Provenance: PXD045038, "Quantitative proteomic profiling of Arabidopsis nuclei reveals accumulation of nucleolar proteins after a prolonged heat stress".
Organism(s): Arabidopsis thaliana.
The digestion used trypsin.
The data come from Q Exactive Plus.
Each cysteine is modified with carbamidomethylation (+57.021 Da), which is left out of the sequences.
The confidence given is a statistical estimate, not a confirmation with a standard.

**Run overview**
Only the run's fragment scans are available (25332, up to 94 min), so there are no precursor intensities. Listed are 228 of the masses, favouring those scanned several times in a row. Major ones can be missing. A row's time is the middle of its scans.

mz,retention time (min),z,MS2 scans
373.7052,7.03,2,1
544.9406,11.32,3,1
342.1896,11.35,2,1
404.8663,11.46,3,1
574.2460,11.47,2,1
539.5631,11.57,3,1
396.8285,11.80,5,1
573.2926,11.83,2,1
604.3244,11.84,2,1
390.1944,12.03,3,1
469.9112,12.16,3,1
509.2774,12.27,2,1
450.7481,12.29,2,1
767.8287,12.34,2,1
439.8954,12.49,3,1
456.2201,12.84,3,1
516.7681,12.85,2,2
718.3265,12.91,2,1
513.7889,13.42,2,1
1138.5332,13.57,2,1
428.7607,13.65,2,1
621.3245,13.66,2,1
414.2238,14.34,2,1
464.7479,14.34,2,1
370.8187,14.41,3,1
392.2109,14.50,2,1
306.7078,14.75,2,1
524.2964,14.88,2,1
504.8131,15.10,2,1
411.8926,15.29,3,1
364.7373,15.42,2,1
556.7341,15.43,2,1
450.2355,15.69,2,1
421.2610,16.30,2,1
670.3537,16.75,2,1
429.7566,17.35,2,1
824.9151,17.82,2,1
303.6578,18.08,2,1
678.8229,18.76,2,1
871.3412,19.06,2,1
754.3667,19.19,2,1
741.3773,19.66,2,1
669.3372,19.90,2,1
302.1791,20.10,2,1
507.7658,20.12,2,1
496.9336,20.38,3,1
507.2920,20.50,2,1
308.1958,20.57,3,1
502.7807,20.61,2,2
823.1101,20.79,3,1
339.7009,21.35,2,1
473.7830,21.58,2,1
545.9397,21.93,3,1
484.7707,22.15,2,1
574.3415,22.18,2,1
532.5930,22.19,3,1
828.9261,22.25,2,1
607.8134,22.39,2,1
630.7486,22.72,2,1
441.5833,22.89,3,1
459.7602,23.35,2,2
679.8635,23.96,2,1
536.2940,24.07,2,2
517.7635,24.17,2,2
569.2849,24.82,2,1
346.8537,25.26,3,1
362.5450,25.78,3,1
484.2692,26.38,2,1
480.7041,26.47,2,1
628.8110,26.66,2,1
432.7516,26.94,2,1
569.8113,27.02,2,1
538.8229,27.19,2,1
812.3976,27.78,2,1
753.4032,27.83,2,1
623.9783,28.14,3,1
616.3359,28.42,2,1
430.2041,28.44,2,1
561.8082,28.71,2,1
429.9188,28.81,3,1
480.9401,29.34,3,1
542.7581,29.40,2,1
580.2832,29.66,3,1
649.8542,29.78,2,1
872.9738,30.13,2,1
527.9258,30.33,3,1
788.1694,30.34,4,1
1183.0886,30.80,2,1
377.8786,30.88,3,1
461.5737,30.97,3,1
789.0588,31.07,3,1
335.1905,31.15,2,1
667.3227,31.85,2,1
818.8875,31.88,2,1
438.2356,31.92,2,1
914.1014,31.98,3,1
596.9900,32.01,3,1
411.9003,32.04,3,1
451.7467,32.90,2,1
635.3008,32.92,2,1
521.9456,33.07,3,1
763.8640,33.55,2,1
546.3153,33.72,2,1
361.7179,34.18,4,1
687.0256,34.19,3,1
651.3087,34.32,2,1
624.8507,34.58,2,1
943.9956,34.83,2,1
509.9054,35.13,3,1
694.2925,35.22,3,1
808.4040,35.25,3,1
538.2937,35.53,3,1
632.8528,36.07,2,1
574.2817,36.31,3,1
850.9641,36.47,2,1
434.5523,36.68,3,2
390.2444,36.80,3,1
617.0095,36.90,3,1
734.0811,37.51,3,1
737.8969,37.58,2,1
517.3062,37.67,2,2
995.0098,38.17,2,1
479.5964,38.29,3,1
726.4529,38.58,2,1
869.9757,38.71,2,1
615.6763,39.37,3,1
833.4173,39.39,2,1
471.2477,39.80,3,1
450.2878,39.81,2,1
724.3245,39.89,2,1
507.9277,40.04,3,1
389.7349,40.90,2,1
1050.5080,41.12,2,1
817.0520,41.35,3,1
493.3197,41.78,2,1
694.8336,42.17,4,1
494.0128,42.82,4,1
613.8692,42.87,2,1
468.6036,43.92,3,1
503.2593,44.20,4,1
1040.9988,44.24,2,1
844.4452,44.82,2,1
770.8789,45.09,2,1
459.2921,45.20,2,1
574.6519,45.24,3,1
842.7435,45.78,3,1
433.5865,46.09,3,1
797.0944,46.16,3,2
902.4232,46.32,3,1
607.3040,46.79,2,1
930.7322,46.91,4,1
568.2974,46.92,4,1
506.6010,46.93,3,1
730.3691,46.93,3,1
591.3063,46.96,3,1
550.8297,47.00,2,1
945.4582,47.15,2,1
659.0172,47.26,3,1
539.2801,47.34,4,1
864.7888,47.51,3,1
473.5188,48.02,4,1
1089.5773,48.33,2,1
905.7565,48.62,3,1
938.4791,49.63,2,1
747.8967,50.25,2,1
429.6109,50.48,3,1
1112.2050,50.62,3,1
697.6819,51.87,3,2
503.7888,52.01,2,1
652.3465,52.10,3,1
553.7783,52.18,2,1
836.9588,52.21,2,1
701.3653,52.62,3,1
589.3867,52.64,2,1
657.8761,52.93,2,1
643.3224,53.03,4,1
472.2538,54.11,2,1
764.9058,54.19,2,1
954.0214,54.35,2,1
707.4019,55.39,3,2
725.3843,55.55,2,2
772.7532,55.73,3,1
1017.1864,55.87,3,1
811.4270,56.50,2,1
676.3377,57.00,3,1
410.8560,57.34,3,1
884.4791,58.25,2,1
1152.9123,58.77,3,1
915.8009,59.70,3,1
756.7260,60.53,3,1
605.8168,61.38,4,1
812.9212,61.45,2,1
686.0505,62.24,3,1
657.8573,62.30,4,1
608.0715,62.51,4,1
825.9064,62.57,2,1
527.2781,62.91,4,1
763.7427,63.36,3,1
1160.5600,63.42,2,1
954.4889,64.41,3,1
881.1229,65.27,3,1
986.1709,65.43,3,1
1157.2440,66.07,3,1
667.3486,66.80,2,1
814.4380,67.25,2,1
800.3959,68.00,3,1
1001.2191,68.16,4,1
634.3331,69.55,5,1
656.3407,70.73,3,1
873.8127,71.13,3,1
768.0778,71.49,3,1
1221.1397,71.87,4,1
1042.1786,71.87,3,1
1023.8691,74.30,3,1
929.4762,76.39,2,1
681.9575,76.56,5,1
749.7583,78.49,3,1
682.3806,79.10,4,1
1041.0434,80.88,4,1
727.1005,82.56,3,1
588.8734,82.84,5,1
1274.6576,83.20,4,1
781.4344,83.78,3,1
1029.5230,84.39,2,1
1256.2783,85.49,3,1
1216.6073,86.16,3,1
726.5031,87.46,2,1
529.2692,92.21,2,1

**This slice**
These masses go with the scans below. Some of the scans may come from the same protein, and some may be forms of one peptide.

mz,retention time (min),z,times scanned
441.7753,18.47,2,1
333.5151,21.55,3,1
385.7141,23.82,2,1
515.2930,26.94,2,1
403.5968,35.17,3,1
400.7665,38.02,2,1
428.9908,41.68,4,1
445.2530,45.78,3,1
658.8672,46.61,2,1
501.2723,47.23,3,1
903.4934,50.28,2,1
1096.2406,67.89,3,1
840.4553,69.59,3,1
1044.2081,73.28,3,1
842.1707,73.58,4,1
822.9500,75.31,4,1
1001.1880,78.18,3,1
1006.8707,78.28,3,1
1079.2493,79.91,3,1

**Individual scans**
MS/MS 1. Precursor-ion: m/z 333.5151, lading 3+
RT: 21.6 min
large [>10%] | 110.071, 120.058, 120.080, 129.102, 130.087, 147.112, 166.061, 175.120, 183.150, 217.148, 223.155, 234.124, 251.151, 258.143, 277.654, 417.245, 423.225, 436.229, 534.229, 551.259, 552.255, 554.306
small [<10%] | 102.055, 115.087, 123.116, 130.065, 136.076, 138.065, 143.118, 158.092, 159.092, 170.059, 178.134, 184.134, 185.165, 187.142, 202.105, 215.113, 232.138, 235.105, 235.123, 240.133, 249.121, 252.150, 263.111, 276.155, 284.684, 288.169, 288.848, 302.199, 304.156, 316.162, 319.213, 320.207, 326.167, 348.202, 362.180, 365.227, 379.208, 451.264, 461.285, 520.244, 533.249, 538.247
Peak identities: immonium E (102.06), immonium H (110.07), immonium F (120.08), y_1-H2O (129.10), y_1-NH3 (130.09), y_1 (147.11), a_2 (223.16), b_2 (251.15), y_2-H2O (258.14), y_2 (276.16), a_3 (320.21), y_5 2+ (326.17), b_3 (348.20), y_3 (423.23), b_4 (461.29), y_4-H2O (520.24), y_4 (538.25)
Interpretation: LHPIDFEK (firm, 99%)
From: Uroporphyrinogen decarboxylase 1, chloroplastic (HEME1, Q93ZB6)

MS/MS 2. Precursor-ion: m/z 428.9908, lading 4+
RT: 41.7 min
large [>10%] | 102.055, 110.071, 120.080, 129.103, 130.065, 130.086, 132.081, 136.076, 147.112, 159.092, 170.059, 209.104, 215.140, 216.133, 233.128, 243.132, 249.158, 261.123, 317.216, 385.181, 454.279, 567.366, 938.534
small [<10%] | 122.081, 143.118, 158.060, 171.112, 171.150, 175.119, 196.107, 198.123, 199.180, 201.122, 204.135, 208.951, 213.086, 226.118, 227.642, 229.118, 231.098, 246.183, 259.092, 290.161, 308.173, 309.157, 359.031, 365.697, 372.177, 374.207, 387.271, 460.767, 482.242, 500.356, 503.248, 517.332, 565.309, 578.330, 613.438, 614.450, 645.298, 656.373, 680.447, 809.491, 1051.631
Peak identities: immonium E (102.06), immonium H (110.07), y_1-H2O (129.10), y_1-NH3 (130.09), immonium Y (136.08), y_1 (147.11), immonium W (159.09), y_4 2+ (227.64), y_2 (246.18), int. HAV (308.17), y_3 (317.22), int. IEE (372.18), int. PYI (374.21), b_3-NH3 (385.18), y_4 (454.28), y_8-H2O 2+ (460.77), b_4-NH3 (482.24), int. PYIE (503.25), y_5 (567.37), b_5-NH3 (645.30), y_11 2+ (656.37), y_6 (680.45), y_7 (809.49), y_8 (938.53), y_9 (1051.63)
Interpretation: WSKPYIEEIIHAVK (firm, 99%)
From: Uroporphyrinogen decarboxylase 1, chloroplastic (HEME1, Q93ZB6)

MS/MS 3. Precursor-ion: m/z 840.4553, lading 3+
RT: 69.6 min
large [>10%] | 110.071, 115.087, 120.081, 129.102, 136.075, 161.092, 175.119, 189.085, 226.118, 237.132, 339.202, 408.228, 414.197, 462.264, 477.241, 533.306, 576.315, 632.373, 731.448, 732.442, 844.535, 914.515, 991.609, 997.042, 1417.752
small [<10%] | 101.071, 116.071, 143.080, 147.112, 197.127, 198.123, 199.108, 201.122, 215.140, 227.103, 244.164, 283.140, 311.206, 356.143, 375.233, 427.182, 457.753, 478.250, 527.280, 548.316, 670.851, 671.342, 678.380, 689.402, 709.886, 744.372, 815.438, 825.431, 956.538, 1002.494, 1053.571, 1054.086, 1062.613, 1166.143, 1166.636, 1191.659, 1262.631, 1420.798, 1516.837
Peak identities: immonium Q (101.07), immonium H (110.07), immonium F (120.08), a_2 (161.09), y_1 (175.12), b_2 (189.09), int. VP (197.13), int. PQ-CO (198.12), int. PE-CO (199.11), int. SL (201.12), int. PQ (226.12), int. PE (227.10), int. PQI (339.20), int. PEE (356.14), y_3 (375.23), b_4 (414.20), int. PEEA (427.18), y_4 (462.26), b_5 (527.28), y_5 (533.31), int. PEIHV (576.32), y_6 (632.37), int. PQIPEI (678.38), y_7 (731.45), y_8 (844.54), y_9 (991.61), y_18 2+ (997.04), y_19 2+ (1053.57), y_10 (1062.61), y_21 2+ (1166.14), y_21 2+ 13C (1166.64), y_11 (1191.66), y_13 (1417.75), y_14 (1516.84)
Interpretation: TSPQIPEIHVPEEAFLVVASSLR (firm, 99%)
From: Reticulon-like protein B5 (RTNLB5, O82352)

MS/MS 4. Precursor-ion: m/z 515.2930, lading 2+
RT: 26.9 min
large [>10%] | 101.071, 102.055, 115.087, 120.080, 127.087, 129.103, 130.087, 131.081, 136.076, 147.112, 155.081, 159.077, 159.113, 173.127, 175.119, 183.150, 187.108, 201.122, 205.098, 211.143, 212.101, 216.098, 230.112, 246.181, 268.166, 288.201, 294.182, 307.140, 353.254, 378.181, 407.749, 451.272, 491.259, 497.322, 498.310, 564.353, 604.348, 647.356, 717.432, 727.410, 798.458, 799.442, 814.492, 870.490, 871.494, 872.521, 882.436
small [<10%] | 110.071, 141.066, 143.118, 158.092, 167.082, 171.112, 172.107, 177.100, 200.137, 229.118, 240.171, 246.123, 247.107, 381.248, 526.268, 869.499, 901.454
Peak identities: y_1-H2O (129.10), y_1-NH3 (130.09), a_2 (131.08), b_2-H2O (141.07), y_1 (147.11), b_2 (159.08), b_3 (216.10), int. GPL (268.17), y_2 (307.14), y_3 (378.18), int. GPLI (381.25), y_7 2+ (407.75), y_4 (491.26), y_5 (604.35), y_6 (717.43), y_7 (814.49), y_8 (871.49)
Interpretation: SAGPLIIACK (firm, 99%)
From: Succinate--CoA ligase [ADP-forming] subunit beta, mitochondrial (At2g20420, O82662)

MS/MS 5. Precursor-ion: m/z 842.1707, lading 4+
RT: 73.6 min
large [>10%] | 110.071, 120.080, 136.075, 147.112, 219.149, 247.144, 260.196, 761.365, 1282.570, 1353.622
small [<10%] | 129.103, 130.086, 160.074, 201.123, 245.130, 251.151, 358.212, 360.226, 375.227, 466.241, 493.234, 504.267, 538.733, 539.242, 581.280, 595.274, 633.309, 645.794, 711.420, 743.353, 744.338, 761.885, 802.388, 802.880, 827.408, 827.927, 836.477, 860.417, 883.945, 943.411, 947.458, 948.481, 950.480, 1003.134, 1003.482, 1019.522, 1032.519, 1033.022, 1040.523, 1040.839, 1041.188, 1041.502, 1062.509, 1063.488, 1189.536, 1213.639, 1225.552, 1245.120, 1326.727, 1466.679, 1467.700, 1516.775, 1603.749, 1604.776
Peak identities: immonium H (110.07), immonium F (120.08), y_1-H2O (129.10), y_1-NH3 (130.09), immonium Y (136.08), y_1 (147.11), int. LS (201.12), a_2 (219.15), b_2 (247.14), int. LH (251.15), y_2 (260.20), b_3 (360.23), y_3 (375.23), y_4 (504.27), b_10 2+ (538.73), b_11 2+ (595.27), y_5 (633.31), y_6-H2O (743.35), y_6-NH3 (744.34), y_6 (761.37), y_14 2+ (802.39), y_8 (947.46), b_17 2+ (950.48), y_18 2+ (1032.52), y_18 2+ 13C (1033.02), y_28 3+ (1040.52), y_9 (1062.51), b_11 (1189.54), y_10 (1225.55), y_11 (1282.57), y_12 (1353.62), y_13 (1466.68), y_14 (1603.75)
Interpretation: FVLSAGHGCM[Oxidation]LLYALLHLAGYDSVQEEDLK (firm, 99%)
From: Transketolase-1, chloroplastic (TKL-1, Q8RWV0)

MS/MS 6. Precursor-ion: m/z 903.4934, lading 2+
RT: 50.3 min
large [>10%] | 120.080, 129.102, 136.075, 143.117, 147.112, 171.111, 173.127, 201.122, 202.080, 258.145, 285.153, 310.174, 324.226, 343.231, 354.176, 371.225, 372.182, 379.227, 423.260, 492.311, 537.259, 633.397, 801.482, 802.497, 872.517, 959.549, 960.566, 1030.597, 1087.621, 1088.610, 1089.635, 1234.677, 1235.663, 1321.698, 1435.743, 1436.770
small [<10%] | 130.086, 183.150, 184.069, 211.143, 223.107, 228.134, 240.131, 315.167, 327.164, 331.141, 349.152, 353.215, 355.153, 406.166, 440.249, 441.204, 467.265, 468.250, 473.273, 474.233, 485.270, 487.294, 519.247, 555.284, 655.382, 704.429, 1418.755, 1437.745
Peak identities: immonium F (120.08), y_1-H2O (129.10), y_1-NH3 (130.09), immonium Y (136.08), int. IG-CO (143.12), y_1 (147.11), int. IG (171.11), a_2 (173.13), int. PL-CO (183.15), int. NS-H2O (184.07), b_2 (201.12), int. NS (202.08), int. PL (211.14), int. IN (228.13), b_3-H2O (240.13), b_3 (258.15), int. GIN (285.15), y_2 (310.17), int. INS (315.17), int. PLL (324.23), int. ASAP (327.16), a_4 (343.23), b_4-H2O (353.22), b_4 (371.23), int. GINS (372.18), int. NSFG (406.17), y_3 (423.26), b_5-H2O (467.27), b_5-NH3 (468.25), b_5 (485.27), int. PAPLL (492.31), b_6-NH3 (555.28), y_5 (633.40), y_6 (704.43), y_7 (801.48), y_8 (872.52), y_9 (959.55), y_10 (1030.60), y_11 (1087.62), y_12 (1234.68), y_13 (1321.70), y_14 (1435.74)
Interpretation: SIGINSFGASAPAPLLYK (firm, 99%)
From: Transketolase-1, chloroplastic (TKL-1, Q8RWV0)

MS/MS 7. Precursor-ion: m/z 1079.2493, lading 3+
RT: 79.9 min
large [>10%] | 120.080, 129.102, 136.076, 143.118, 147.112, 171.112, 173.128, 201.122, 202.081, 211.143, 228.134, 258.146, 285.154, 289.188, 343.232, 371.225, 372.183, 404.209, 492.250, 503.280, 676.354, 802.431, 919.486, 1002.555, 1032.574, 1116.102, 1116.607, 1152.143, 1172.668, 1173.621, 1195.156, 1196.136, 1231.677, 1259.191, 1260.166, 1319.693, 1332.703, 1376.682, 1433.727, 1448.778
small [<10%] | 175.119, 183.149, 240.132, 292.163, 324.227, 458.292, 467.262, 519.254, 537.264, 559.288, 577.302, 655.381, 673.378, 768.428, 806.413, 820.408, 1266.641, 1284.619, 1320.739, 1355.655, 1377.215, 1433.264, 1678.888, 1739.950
Relative to scan 6, this peptide measures about 1429.75 Da heavier. Recurring here: that scan's b_2, b_3, b_4 and y_1. Moved by the same mass: scan 6's y_2 to 1739.95 (y_16 here).
Peak identities: immonium F (120.08), y_1-H2O (129.10), immonium Y (136.08), int. IG-CO (143.12), y_1 (147.11), int. IG (171.11), a_2 (173.13), int. PL-CO (183.15), b_2 (201.12), int. NS (202.08), int. PL (211.14), int. IN (228.13), b_3-H2O (240.13), b_3 (258.15), int. GIN (285.15), y_3 (289.19), int. YK (292.16), int. PLL (324.23), a_4 (343.23), b_4 (371.23), y_4 (404.21), b_5-H2O (467.26), y_5 (503.28), y_7-H2O (655.38), y_7 (673.38), y_8 (802.43), y_10 (1002.56), y_21 2+ (1116.10), y_21 2+ 13C (1116.61), y_12 (1172.67), y_23 2+ (1195.16), y_25 2+ (1259.19), y_26 2+ (1332.70), y_28 2+ (1433.26), y_14 (1448.78), y_16 (1739.95)
Interpretation: SIGINSFGASAPAPLLYKEFGITVEAVVDAAK (firm, 99%)
From: Transketolase-1, chloroplastic (TKL-1, Q8RWV0)

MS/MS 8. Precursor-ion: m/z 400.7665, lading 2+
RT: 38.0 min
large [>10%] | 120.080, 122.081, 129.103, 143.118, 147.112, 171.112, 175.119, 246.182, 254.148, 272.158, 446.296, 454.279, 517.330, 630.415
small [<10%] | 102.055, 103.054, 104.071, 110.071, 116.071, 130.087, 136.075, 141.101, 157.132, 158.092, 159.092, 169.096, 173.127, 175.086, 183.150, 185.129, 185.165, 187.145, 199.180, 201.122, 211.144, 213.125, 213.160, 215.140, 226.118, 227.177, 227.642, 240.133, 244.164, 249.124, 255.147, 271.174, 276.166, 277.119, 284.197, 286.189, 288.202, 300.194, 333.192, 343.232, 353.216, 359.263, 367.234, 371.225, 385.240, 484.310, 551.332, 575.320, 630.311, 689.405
Peak identities: y_1-H2O (129.10), y_1-NH3 (130.09), a_2 (143.12), y_1 (147.11), int. LA-CO (157.13), b_2 (171.11), int. SL-CO (173.13), int. LA (185.13), int. LV-CO (185.17), int. LL-CO (199.18), int. SL (201.12), int. LV (213.16), y_4-NH3 2+ (215.14), int. LL (227.18), y_2 (246.18), int. LAS-H2O (254.15), int. LAS (272.16), b_3 (284.20), y_3 (359.26), int. ASLV (371.23), int. LLAS (385.24), y_4 (446.30), y_5 (517.33), y_6 (630.42)
Interpretation: GLLASLVK (firm, 99%)
From: Metallo-hydrolase/oxidoreductase superfamily protein (T3M22.5, Q9C535)

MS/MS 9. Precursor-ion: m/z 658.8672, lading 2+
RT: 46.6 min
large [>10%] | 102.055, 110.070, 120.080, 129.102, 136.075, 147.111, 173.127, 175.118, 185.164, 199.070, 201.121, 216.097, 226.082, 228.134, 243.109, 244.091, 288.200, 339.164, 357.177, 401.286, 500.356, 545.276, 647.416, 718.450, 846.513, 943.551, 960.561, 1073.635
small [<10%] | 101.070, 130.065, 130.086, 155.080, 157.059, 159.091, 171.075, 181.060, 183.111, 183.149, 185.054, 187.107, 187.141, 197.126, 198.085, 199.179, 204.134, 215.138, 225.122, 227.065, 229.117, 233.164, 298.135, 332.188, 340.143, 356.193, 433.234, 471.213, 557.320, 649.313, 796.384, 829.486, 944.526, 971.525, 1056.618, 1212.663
Peak identities: immonium Q (101.07), immonium E (102.06), immonium F (120.08), y_1 (175.12), a_2 (216.10), b_2-H2O (226.08), b_2-NH3 (227.07), int. LN (228.13), int. NQ (243.11), b_2 (244.09), y_2 (288.20), b_3-H2O (339.16), b_3-NH3 (340.14), int. LNQ (356.19), b_3 (357.18), y_3 (401.29), b_4 (471.21), y_4 (500.36), y_5 (647.42), y_6 (718.45), y_7-NH3 (829.49), y_7 (846.51), y_8-NH3 (943.55), y_8 (960.56), y_9-NH3 (1056.62), y_9 (1073.64)
Interpretation: NELNQAFVILR (firm, 99%)
From: Reticulon-like protein B5 (RTNLB5, O82352) (or a close relative)

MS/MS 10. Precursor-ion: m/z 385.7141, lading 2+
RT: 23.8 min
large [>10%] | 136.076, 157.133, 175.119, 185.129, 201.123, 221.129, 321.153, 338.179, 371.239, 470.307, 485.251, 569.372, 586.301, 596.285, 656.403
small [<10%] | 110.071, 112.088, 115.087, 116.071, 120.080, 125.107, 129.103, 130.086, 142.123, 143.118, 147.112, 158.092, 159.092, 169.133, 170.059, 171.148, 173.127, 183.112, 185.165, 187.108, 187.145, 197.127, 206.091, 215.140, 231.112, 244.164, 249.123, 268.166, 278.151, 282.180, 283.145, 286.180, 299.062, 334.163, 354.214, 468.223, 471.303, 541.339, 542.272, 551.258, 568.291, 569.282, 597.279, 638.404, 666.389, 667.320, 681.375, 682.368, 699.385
Peak identities: -
Interpretation: none found

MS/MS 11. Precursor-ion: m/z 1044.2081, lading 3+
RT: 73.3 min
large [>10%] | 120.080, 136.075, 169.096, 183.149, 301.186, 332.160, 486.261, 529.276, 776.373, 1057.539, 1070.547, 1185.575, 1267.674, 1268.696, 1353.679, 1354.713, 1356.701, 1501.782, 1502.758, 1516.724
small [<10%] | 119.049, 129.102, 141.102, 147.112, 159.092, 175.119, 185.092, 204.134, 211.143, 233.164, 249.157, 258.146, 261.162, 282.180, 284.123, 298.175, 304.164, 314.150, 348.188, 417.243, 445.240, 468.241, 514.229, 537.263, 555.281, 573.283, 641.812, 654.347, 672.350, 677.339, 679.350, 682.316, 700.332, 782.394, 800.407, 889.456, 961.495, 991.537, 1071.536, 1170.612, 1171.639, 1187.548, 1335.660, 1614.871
Peak identities: immonium F (120.08), immonium Y (136.08), int. PA-CO (141.10), int. PA (169.10), y_1 (175.12), int. PL-CO (183.15), int. SP (185.09), int. PL (211.14), b_3 (258.15), int. LPA (282.18), int. DPA (284.12), int. SPL (298.18), y_2 (304.16), int. PAY (332.16), int. AYL (348.19), y_3 (417.24), y_7 2+ (445.24), b_5-H2O (468.24), b_5 (486.26), y_9 2+ (529.28), b_6-H2O (555.28), b_6 (573.28), b_7-H2O (654.35), b_7 (672.35), y_6 (776.37), b_8-H2O (782.39), b_8 (800.41), y_7 (889.46), y_9 (1057.54), b_11 (1070.55), y_19-H2O 2+ (1071.54), y_10 (1170.61), b_12 (1185.58), y_11 (1267.67), b_14-H2O (1335.66), b_14 (1353.68), y_12 (1354.71), y_13 (1501.78), b_15 (1516.72), y_14 (1614.87)
Interpretation: LGSEVSVQGNVDPAYLFSPLPALTEEIER (firm, 99%)
From: Uroporphyrinogen decarboxylase 1, chloroplastic (HEME1, Q93ZB6)

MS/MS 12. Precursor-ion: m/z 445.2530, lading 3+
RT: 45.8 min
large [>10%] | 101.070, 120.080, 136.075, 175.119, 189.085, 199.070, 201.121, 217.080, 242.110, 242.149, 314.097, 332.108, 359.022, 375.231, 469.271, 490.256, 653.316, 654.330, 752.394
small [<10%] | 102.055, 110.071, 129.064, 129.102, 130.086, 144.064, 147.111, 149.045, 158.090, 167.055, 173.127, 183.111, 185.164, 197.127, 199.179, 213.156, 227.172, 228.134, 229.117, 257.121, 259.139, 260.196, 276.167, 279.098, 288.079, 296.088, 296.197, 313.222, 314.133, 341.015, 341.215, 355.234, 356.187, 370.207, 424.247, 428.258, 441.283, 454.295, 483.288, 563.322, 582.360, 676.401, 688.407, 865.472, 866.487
Peak identities: a_2 (101.07), b_2 (129.06), immonium Y (136.08), y_1-NH3 (158.09), y_1 (175.12), b_3 (228.13), int. GAL (242.15), y_2-NH3 (259.14), y_2 (276.17), int. VGAL (341.22), int. GALL (355.23), b_5 (356.19), y_3 (375.23), b_6 (469.27), y_4 (490.26), b_7 (582.36), y_5 (653.32), y_6 (752.39), y_7 (865.47)
Interpretation: GAVGALLVYDVTR (firm, 99%)
From: Ras-related protein RABA1c (RABA1C, Q9FK68) (or a close relative)

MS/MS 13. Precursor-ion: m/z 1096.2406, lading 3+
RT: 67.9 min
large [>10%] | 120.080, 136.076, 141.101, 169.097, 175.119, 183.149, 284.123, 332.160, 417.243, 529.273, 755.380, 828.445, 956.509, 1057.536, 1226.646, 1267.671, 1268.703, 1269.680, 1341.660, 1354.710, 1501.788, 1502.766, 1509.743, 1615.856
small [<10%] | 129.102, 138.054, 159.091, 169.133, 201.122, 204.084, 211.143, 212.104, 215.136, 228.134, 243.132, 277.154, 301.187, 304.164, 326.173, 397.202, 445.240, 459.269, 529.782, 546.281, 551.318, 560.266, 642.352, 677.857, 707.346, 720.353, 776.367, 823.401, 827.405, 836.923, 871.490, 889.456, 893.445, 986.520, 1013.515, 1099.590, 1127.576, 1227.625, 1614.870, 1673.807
Relative to scan 11, this peptide measures about 156.10 Da heavier. Shared peaks include that scan's y_7, y_7 2+, y_9, y_9 2+, y_11, y_12, y_13 and y_14. Moved by the same mass: scan 11's b_5 to 642.35 (b_6 here), b_7 to 828.45 (b_8 here), b_8 to 956.51 (b_9 here), b_11 to 1226.65 (b_12 here), b_12 to 1341.66 (b_13 here).
Peak identities: immonium F (120.08), immonium Y (136.08), int. PA-CO (141.10), int. PA (169.10), y_1 (175.12), int. PL-CO (183.15), int. PL (211.14), int. LT (215.14), int. VQ (228.13), int. EI (243.13), int. YL (277.15), int. DPA (284.12), y_2 (304.16), int. PAY (332.16), y_3 (417.24), y_7 2+ (445.24), y_9 2+ (529.27), y_4 (546.28), b_6 (642.35), y_12 2+ (677.86), b_15 2+ (755.38), y_6 (776.37), b_8 (828.45), b_16 2+ (836.92), y_7 (889.46), b_17 2+ (893.45), b_9 (956.51), b_10 (1013.52), y_9 (1057.54), b_11 (1127.58), b_12 (1226.65), y_11 (1267.67), b_13 (1341.66), y_12 (1354.71), y_13 (1501.79), b_15 (1509.74), y_14 (1614.87)
Interpretation: RLGSEVSVQGNVDPAYLFSPLPALTEEIER (firm, 99%)
From: Uroporphyrinogen decarboxylase 1, chloroplastic (HEME1, Q93ZB6)

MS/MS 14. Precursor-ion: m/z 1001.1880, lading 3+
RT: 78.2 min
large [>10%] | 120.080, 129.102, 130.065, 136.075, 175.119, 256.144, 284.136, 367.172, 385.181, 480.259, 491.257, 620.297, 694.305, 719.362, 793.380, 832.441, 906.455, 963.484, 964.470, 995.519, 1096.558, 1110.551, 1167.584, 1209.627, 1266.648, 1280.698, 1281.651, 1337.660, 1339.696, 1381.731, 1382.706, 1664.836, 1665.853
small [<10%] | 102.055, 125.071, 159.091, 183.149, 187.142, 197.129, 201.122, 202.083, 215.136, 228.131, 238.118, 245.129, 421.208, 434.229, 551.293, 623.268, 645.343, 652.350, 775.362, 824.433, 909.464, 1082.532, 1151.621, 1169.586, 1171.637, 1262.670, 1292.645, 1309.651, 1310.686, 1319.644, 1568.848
Peak identities: a_1 (102.06), immonium F (120.08), immonium Y (136.08), immonium W (159.09), y_1 (175.12), int. TI-CO (187.14), int. TI-H2O (197.13), a_2 (201.12), int. TI (215.14), int. VGA (228.13), int. PW-CO (256.14), int. PW (284.14), int. PWT-H2O (367.17), int. PWT (385.18), y_4 (434.23), y_5 (491.26), y_6 (620.30), b_6 (623.27), b_7 (694.31), y_7 (719.36), b_8-H2O (775.36), b_8 (793.38), y_15-NH3 2+ (824.43), y_8 (832.44), b_9 (906.46), b_10 (963.48), y_9 (995.52), y_10 (1096.56), b_11 (1110.55), y_11 (1167.58), b_12 (1209.63), y_12-H2O (1262.67), b_13 (1266.65), y_12 (1280.70), b_14-H2O (1319.64), b_14 (1337.66), y_13 (1381.73), y_15 (1664.84), y_15 13C (1665.85)
Interpretation: EVGEHAAVLGFVGAPWTIATYIVEGGTTR (firm, 99%)
From: Uroporphyrinogen decarboxylase 1, chloroplastic (HEME1, Q93ZB6)

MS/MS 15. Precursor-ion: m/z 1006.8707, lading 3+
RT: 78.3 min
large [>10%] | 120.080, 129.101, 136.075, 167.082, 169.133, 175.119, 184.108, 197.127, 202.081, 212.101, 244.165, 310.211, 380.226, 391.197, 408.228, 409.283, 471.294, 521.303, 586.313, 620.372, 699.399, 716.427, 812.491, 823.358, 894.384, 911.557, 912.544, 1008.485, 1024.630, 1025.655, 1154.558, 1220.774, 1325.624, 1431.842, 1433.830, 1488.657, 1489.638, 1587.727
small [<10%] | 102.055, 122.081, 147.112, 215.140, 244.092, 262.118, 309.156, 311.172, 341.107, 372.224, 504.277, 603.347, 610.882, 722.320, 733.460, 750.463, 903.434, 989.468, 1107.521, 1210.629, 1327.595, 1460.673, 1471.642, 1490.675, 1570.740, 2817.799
Peak identities: a_1 (102.06), immonium F (120.08), y_1-H2O (129.10), immonium Y (136.08), y_1 (147.11), int. VP-CO (169.13), int. PN-CO (184.11), int. VP (197.13), int. PN (212.10), b_2 (244.09), y_2 (244.17), int. FN (262.12), int. PNP (309.16), int. PVL (310.21), int. VPN (311.17), b_3-H2O (341.11), y_3 (372.22), y_4 (471.29), int. PNPVL (521.30), y_5 (586.31), y_11 2+ (610.88), int. PNPVLV (620.37), y_6 (699.40), y_13 2+ (716.43), y_7 (812.49), b_7 (823.36), b_8 (894.38), y_8 (911.56), b_9-H2O (989.47), y_9 (1024.63), b_10 (1154.56), y_11 (1220.77), b_12 (1325.62), y_13 (1431.84), a_13 (1460.67), b_13-NH3 (1471.64), b_13 (1488.66), b_14-NH3 (1570.74), b_14 (1587.73)
Interpretation: ENDLDVHALFNGYVPNPVLVIIDVQPK (firm, 99%)
From: 26S proteasome non-ATPase regulatory subunit 7 homolog A (RPN8A, O24412) (or a close relative)

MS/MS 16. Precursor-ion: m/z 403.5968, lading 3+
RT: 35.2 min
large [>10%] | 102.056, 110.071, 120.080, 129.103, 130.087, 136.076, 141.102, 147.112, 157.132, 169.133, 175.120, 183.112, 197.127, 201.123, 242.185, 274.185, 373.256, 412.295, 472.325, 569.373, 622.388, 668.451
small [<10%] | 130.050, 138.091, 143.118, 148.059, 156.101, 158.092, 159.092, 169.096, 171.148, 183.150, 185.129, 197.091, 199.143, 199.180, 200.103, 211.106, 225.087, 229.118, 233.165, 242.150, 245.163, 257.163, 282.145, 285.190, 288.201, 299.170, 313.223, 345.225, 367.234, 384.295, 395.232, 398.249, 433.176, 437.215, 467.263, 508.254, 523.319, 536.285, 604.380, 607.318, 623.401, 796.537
Peak identities: a_1 (102.06), int. AL-CO (157.13), y_1-NH3 (158.09), int. VP-CO (169.13), int. VV-CO (171.15), y_1 (175.12), int. AL (185.13), int. VP (197.13), int. VV (199.14), a_2 (201.12), b_2-H2O (211.11), b_2 (229.12), int. LK (242.19), y_2-NH3 (257.16), y_2 (274.19), b_3-H2O (282.15), y_5 2+ (285.19), int. ALK (313.22), y_3 (373.26), b_4-H2O (395.23), int. VALK (412.30), y_4 (472.33), b_5-H2O (523.32), y_5 (569.37), b_6-H2O (622.39), y_6 (668.45), y_7 (796.54)
Interpretation: EVALKVPVVVR (firm, 99%)
From: Succinate--CoA ligase [ADP-forming] subunit beta, mitochondrial (At2g20420, O82662)

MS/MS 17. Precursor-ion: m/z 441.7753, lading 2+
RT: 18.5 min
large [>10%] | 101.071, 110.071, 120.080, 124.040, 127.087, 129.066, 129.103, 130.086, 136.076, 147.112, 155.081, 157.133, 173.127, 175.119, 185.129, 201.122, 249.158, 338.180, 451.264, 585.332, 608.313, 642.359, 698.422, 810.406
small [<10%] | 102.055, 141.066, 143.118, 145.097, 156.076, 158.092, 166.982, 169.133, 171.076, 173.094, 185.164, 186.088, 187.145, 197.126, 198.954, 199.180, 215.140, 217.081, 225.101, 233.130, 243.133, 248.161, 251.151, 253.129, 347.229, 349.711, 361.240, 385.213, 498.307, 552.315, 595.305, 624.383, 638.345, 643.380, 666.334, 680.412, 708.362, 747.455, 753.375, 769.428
Peak identities: immonium H (110.07), y_1-H2O (129.10), y_1-NH3 (130.09), y_1 (147.11), a_2 (157.13), b_2 (185.13), y_2 (248.16), int. LSH (338.18), y_6 2+ (349.71), y_3 (361.24), int. LLSH (451.26), y_4 (498.31), y_5 (585.33), y_6-H2O (680.41), y_6 (698.42)
Interpretation: ALLSHLTK (firm, 99%)
From: Uroporphyrinogen decarboxylase 1, chloroplastic (HEME1, Q93ZB6)

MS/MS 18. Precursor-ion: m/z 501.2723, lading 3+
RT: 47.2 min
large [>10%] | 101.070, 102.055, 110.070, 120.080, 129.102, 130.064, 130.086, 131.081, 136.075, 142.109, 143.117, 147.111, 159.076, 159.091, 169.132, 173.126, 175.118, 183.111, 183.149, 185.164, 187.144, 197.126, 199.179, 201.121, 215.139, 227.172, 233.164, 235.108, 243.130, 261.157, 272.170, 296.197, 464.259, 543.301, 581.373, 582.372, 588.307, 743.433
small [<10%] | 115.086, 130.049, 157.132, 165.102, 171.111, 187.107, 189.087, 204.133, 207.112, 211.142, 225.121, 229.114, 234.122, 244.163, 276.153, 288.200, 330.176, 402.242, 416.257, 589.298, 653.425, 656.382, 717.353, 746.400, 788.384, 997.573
Peak identities: immonium E (102.06), immonium F (120.08), a_2 (169.13), y_1 (175.12), b_2 (197.13), b_3 (296.20), y_4 (402.24), y_6 (588.31), y_7 (717.35), y_8 (788.38)
Interpretation: PVVFSLAAEGEAGVR (good, 90%)

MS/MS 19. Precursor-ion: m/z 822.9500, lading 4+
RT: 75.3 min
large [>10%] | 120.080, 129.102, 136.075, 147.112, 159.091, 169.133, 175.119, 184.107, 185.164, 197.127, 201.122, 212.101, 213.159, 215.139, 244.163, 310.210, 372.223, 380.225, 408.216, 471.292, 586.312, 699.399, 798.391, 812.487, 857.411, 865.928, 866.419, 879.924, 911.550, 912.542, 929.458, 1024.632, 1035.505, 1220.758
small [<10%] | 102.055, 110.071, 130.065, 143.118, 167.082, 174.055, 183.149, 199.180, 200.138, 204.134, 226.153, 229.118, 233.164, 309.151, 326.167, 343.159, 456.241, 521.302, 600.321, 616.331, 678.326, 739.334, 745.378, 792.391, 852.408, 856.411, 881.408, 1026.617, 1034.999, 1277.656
Against scan 15, the neutral mass is about 270.18 Da heavier. The peaks in common include that scan's y_3, y_4, y_5, y_6, y_7, y_8, y_9 and y_11.
Peak identities: immonium E (102.06), immonium H (110.07), immonium F (120.08), y_1-H2O (129.10), immonium Y (136.08), y_1 (147.11), int. VP-CO (169.13), int. PN-CO (184.11), int. VL-CO (185.16), int. VP (197.13), int. DL-CO (201.12), int. PN (212.10), int. VL (213.16), y_2-H2O (226.15), int. DL (229.12), y_2 (244.16), int. PVL (310.21), int. NDL (343.16), y_3 (372.22), int. IDVQ (456.24), y_4 (471.29), int. PNPVL (521.30), y_5 (586.31), y_6 (699.40), b_14 2+ (798.39), y_7 (812.49), b_7 (856.41), b_15 2+ (879.92), y_8 (911.55), b_16 2+ (929.46), y_9 (1024.63), b_18 2+ (1035.00), b_18 2+ 13C (1035.51), y_11 (1220.76)
Interpretation: LRENDLDVHALFN[Deamidated]GYVPNPVLVIIDVQPK (fair, 75%); else LREN[Deamidated]DLDVHALFNGYVPNPVLVIIDVQPK (speculative, 20%)
Localization is not certain.
From: 26S proteasome non-ATPase regulatory subunit 7 homolog A (RPN8A, O24412) (or a close relative)

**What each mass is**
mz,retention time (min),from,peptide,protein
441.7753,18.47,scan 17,ALLSHLTK,HEME1
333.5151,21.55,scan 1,LHPIDFEK,HEME1
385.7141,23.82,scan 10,unassigned,-
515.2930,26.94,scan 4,SAGPLIIACK,At2g20420
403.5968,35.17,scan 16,EVALKVPVVVR,At2g20420
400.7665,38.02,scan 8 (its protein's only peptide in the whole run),GLLASLVK,T3M22.5 (rests on one peptide)
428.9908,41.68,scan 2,WSKPYIEEIIHAVK,HEME1
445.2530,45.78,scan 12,GAVGALLVYDVTR,RABA1C (or a close relative)
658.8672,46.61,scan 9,NELNQAFVILR,RTNLB5 (or a close relative)
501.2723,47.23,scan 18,PVVFSLAAEGEAGVR,-
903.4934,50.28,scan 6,SIGINSFGASAPAPLLYK,TKL-1
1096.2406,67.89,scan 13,RLGSEVSVQGNVDPAYLFSPLPALTEEIER,HEME1
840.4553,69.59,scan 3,TSPQIPEIHVPEEAFLVVASSLR,RTNLB5
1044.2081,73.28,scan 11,LGSEVSVQGNVDPAYLFSPLPALTEEIER,HEME1
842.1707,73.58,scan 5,FVLSAGHGCM[Oxidation]LLYALLHLAGYDSVQEEDLK,TKL-1
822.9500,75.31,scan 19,LRENDLDVHALFN[Deamidated]GYVPNPVLVIIDVQPK (site uncertain),RPN8A (or a close relative)
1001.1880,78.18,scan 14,EVGEHAAVLGFVGAPWTIATYIVEGGTTR,HEME1
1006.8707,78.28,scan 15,ENDLDVHALFNGYVPNPVLVIIDVQPK,RPN8A (or a close relative)
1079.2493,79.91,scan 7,SIGINSFGASAPAPLLYKEFGITVEAVVDAAK,TKL-1

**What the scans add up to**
- Scans 1, 2, 11, 13, 14 and 17: 6 peptides of Uroporphyrinogen decarboxylase 1, chloroplastic (HEME1, Q93ZB6). These scans cover residues 165-172, 186-214, 232-239, 274-287 and 331-360 of its 418 residues.
- Scans 3 and 9: 2 peptides of Reticulon-like protein B5 (RTNLB5, O82352). These scans cover residues 129-162 of its 255 residues. 1 of the peptides could also come from a close relative.
- Scans 4 and 16: 2 peptides of Succinate--CoA ligase [ADP-forming] subunit beta, mitochondrial (At2g20420, O82662). These scans cover residues 152-161 and 372-382 of its 421 residues.
- Scans 5, 6 and 7: 3 peptides of Transketolase-1, chloroplastic (TKL-1, Q8RWV0). These scans cover residues 137-166 and 707-738 of its 741 residues.
- Scans 15 and 19: 2 peptides of 26S proteasome non-ATPase regulatory subunit 7 homolog A (RPN8A, O24412). These scans cover residues 108-136 of its 308 residues. Each could also come from a close relative.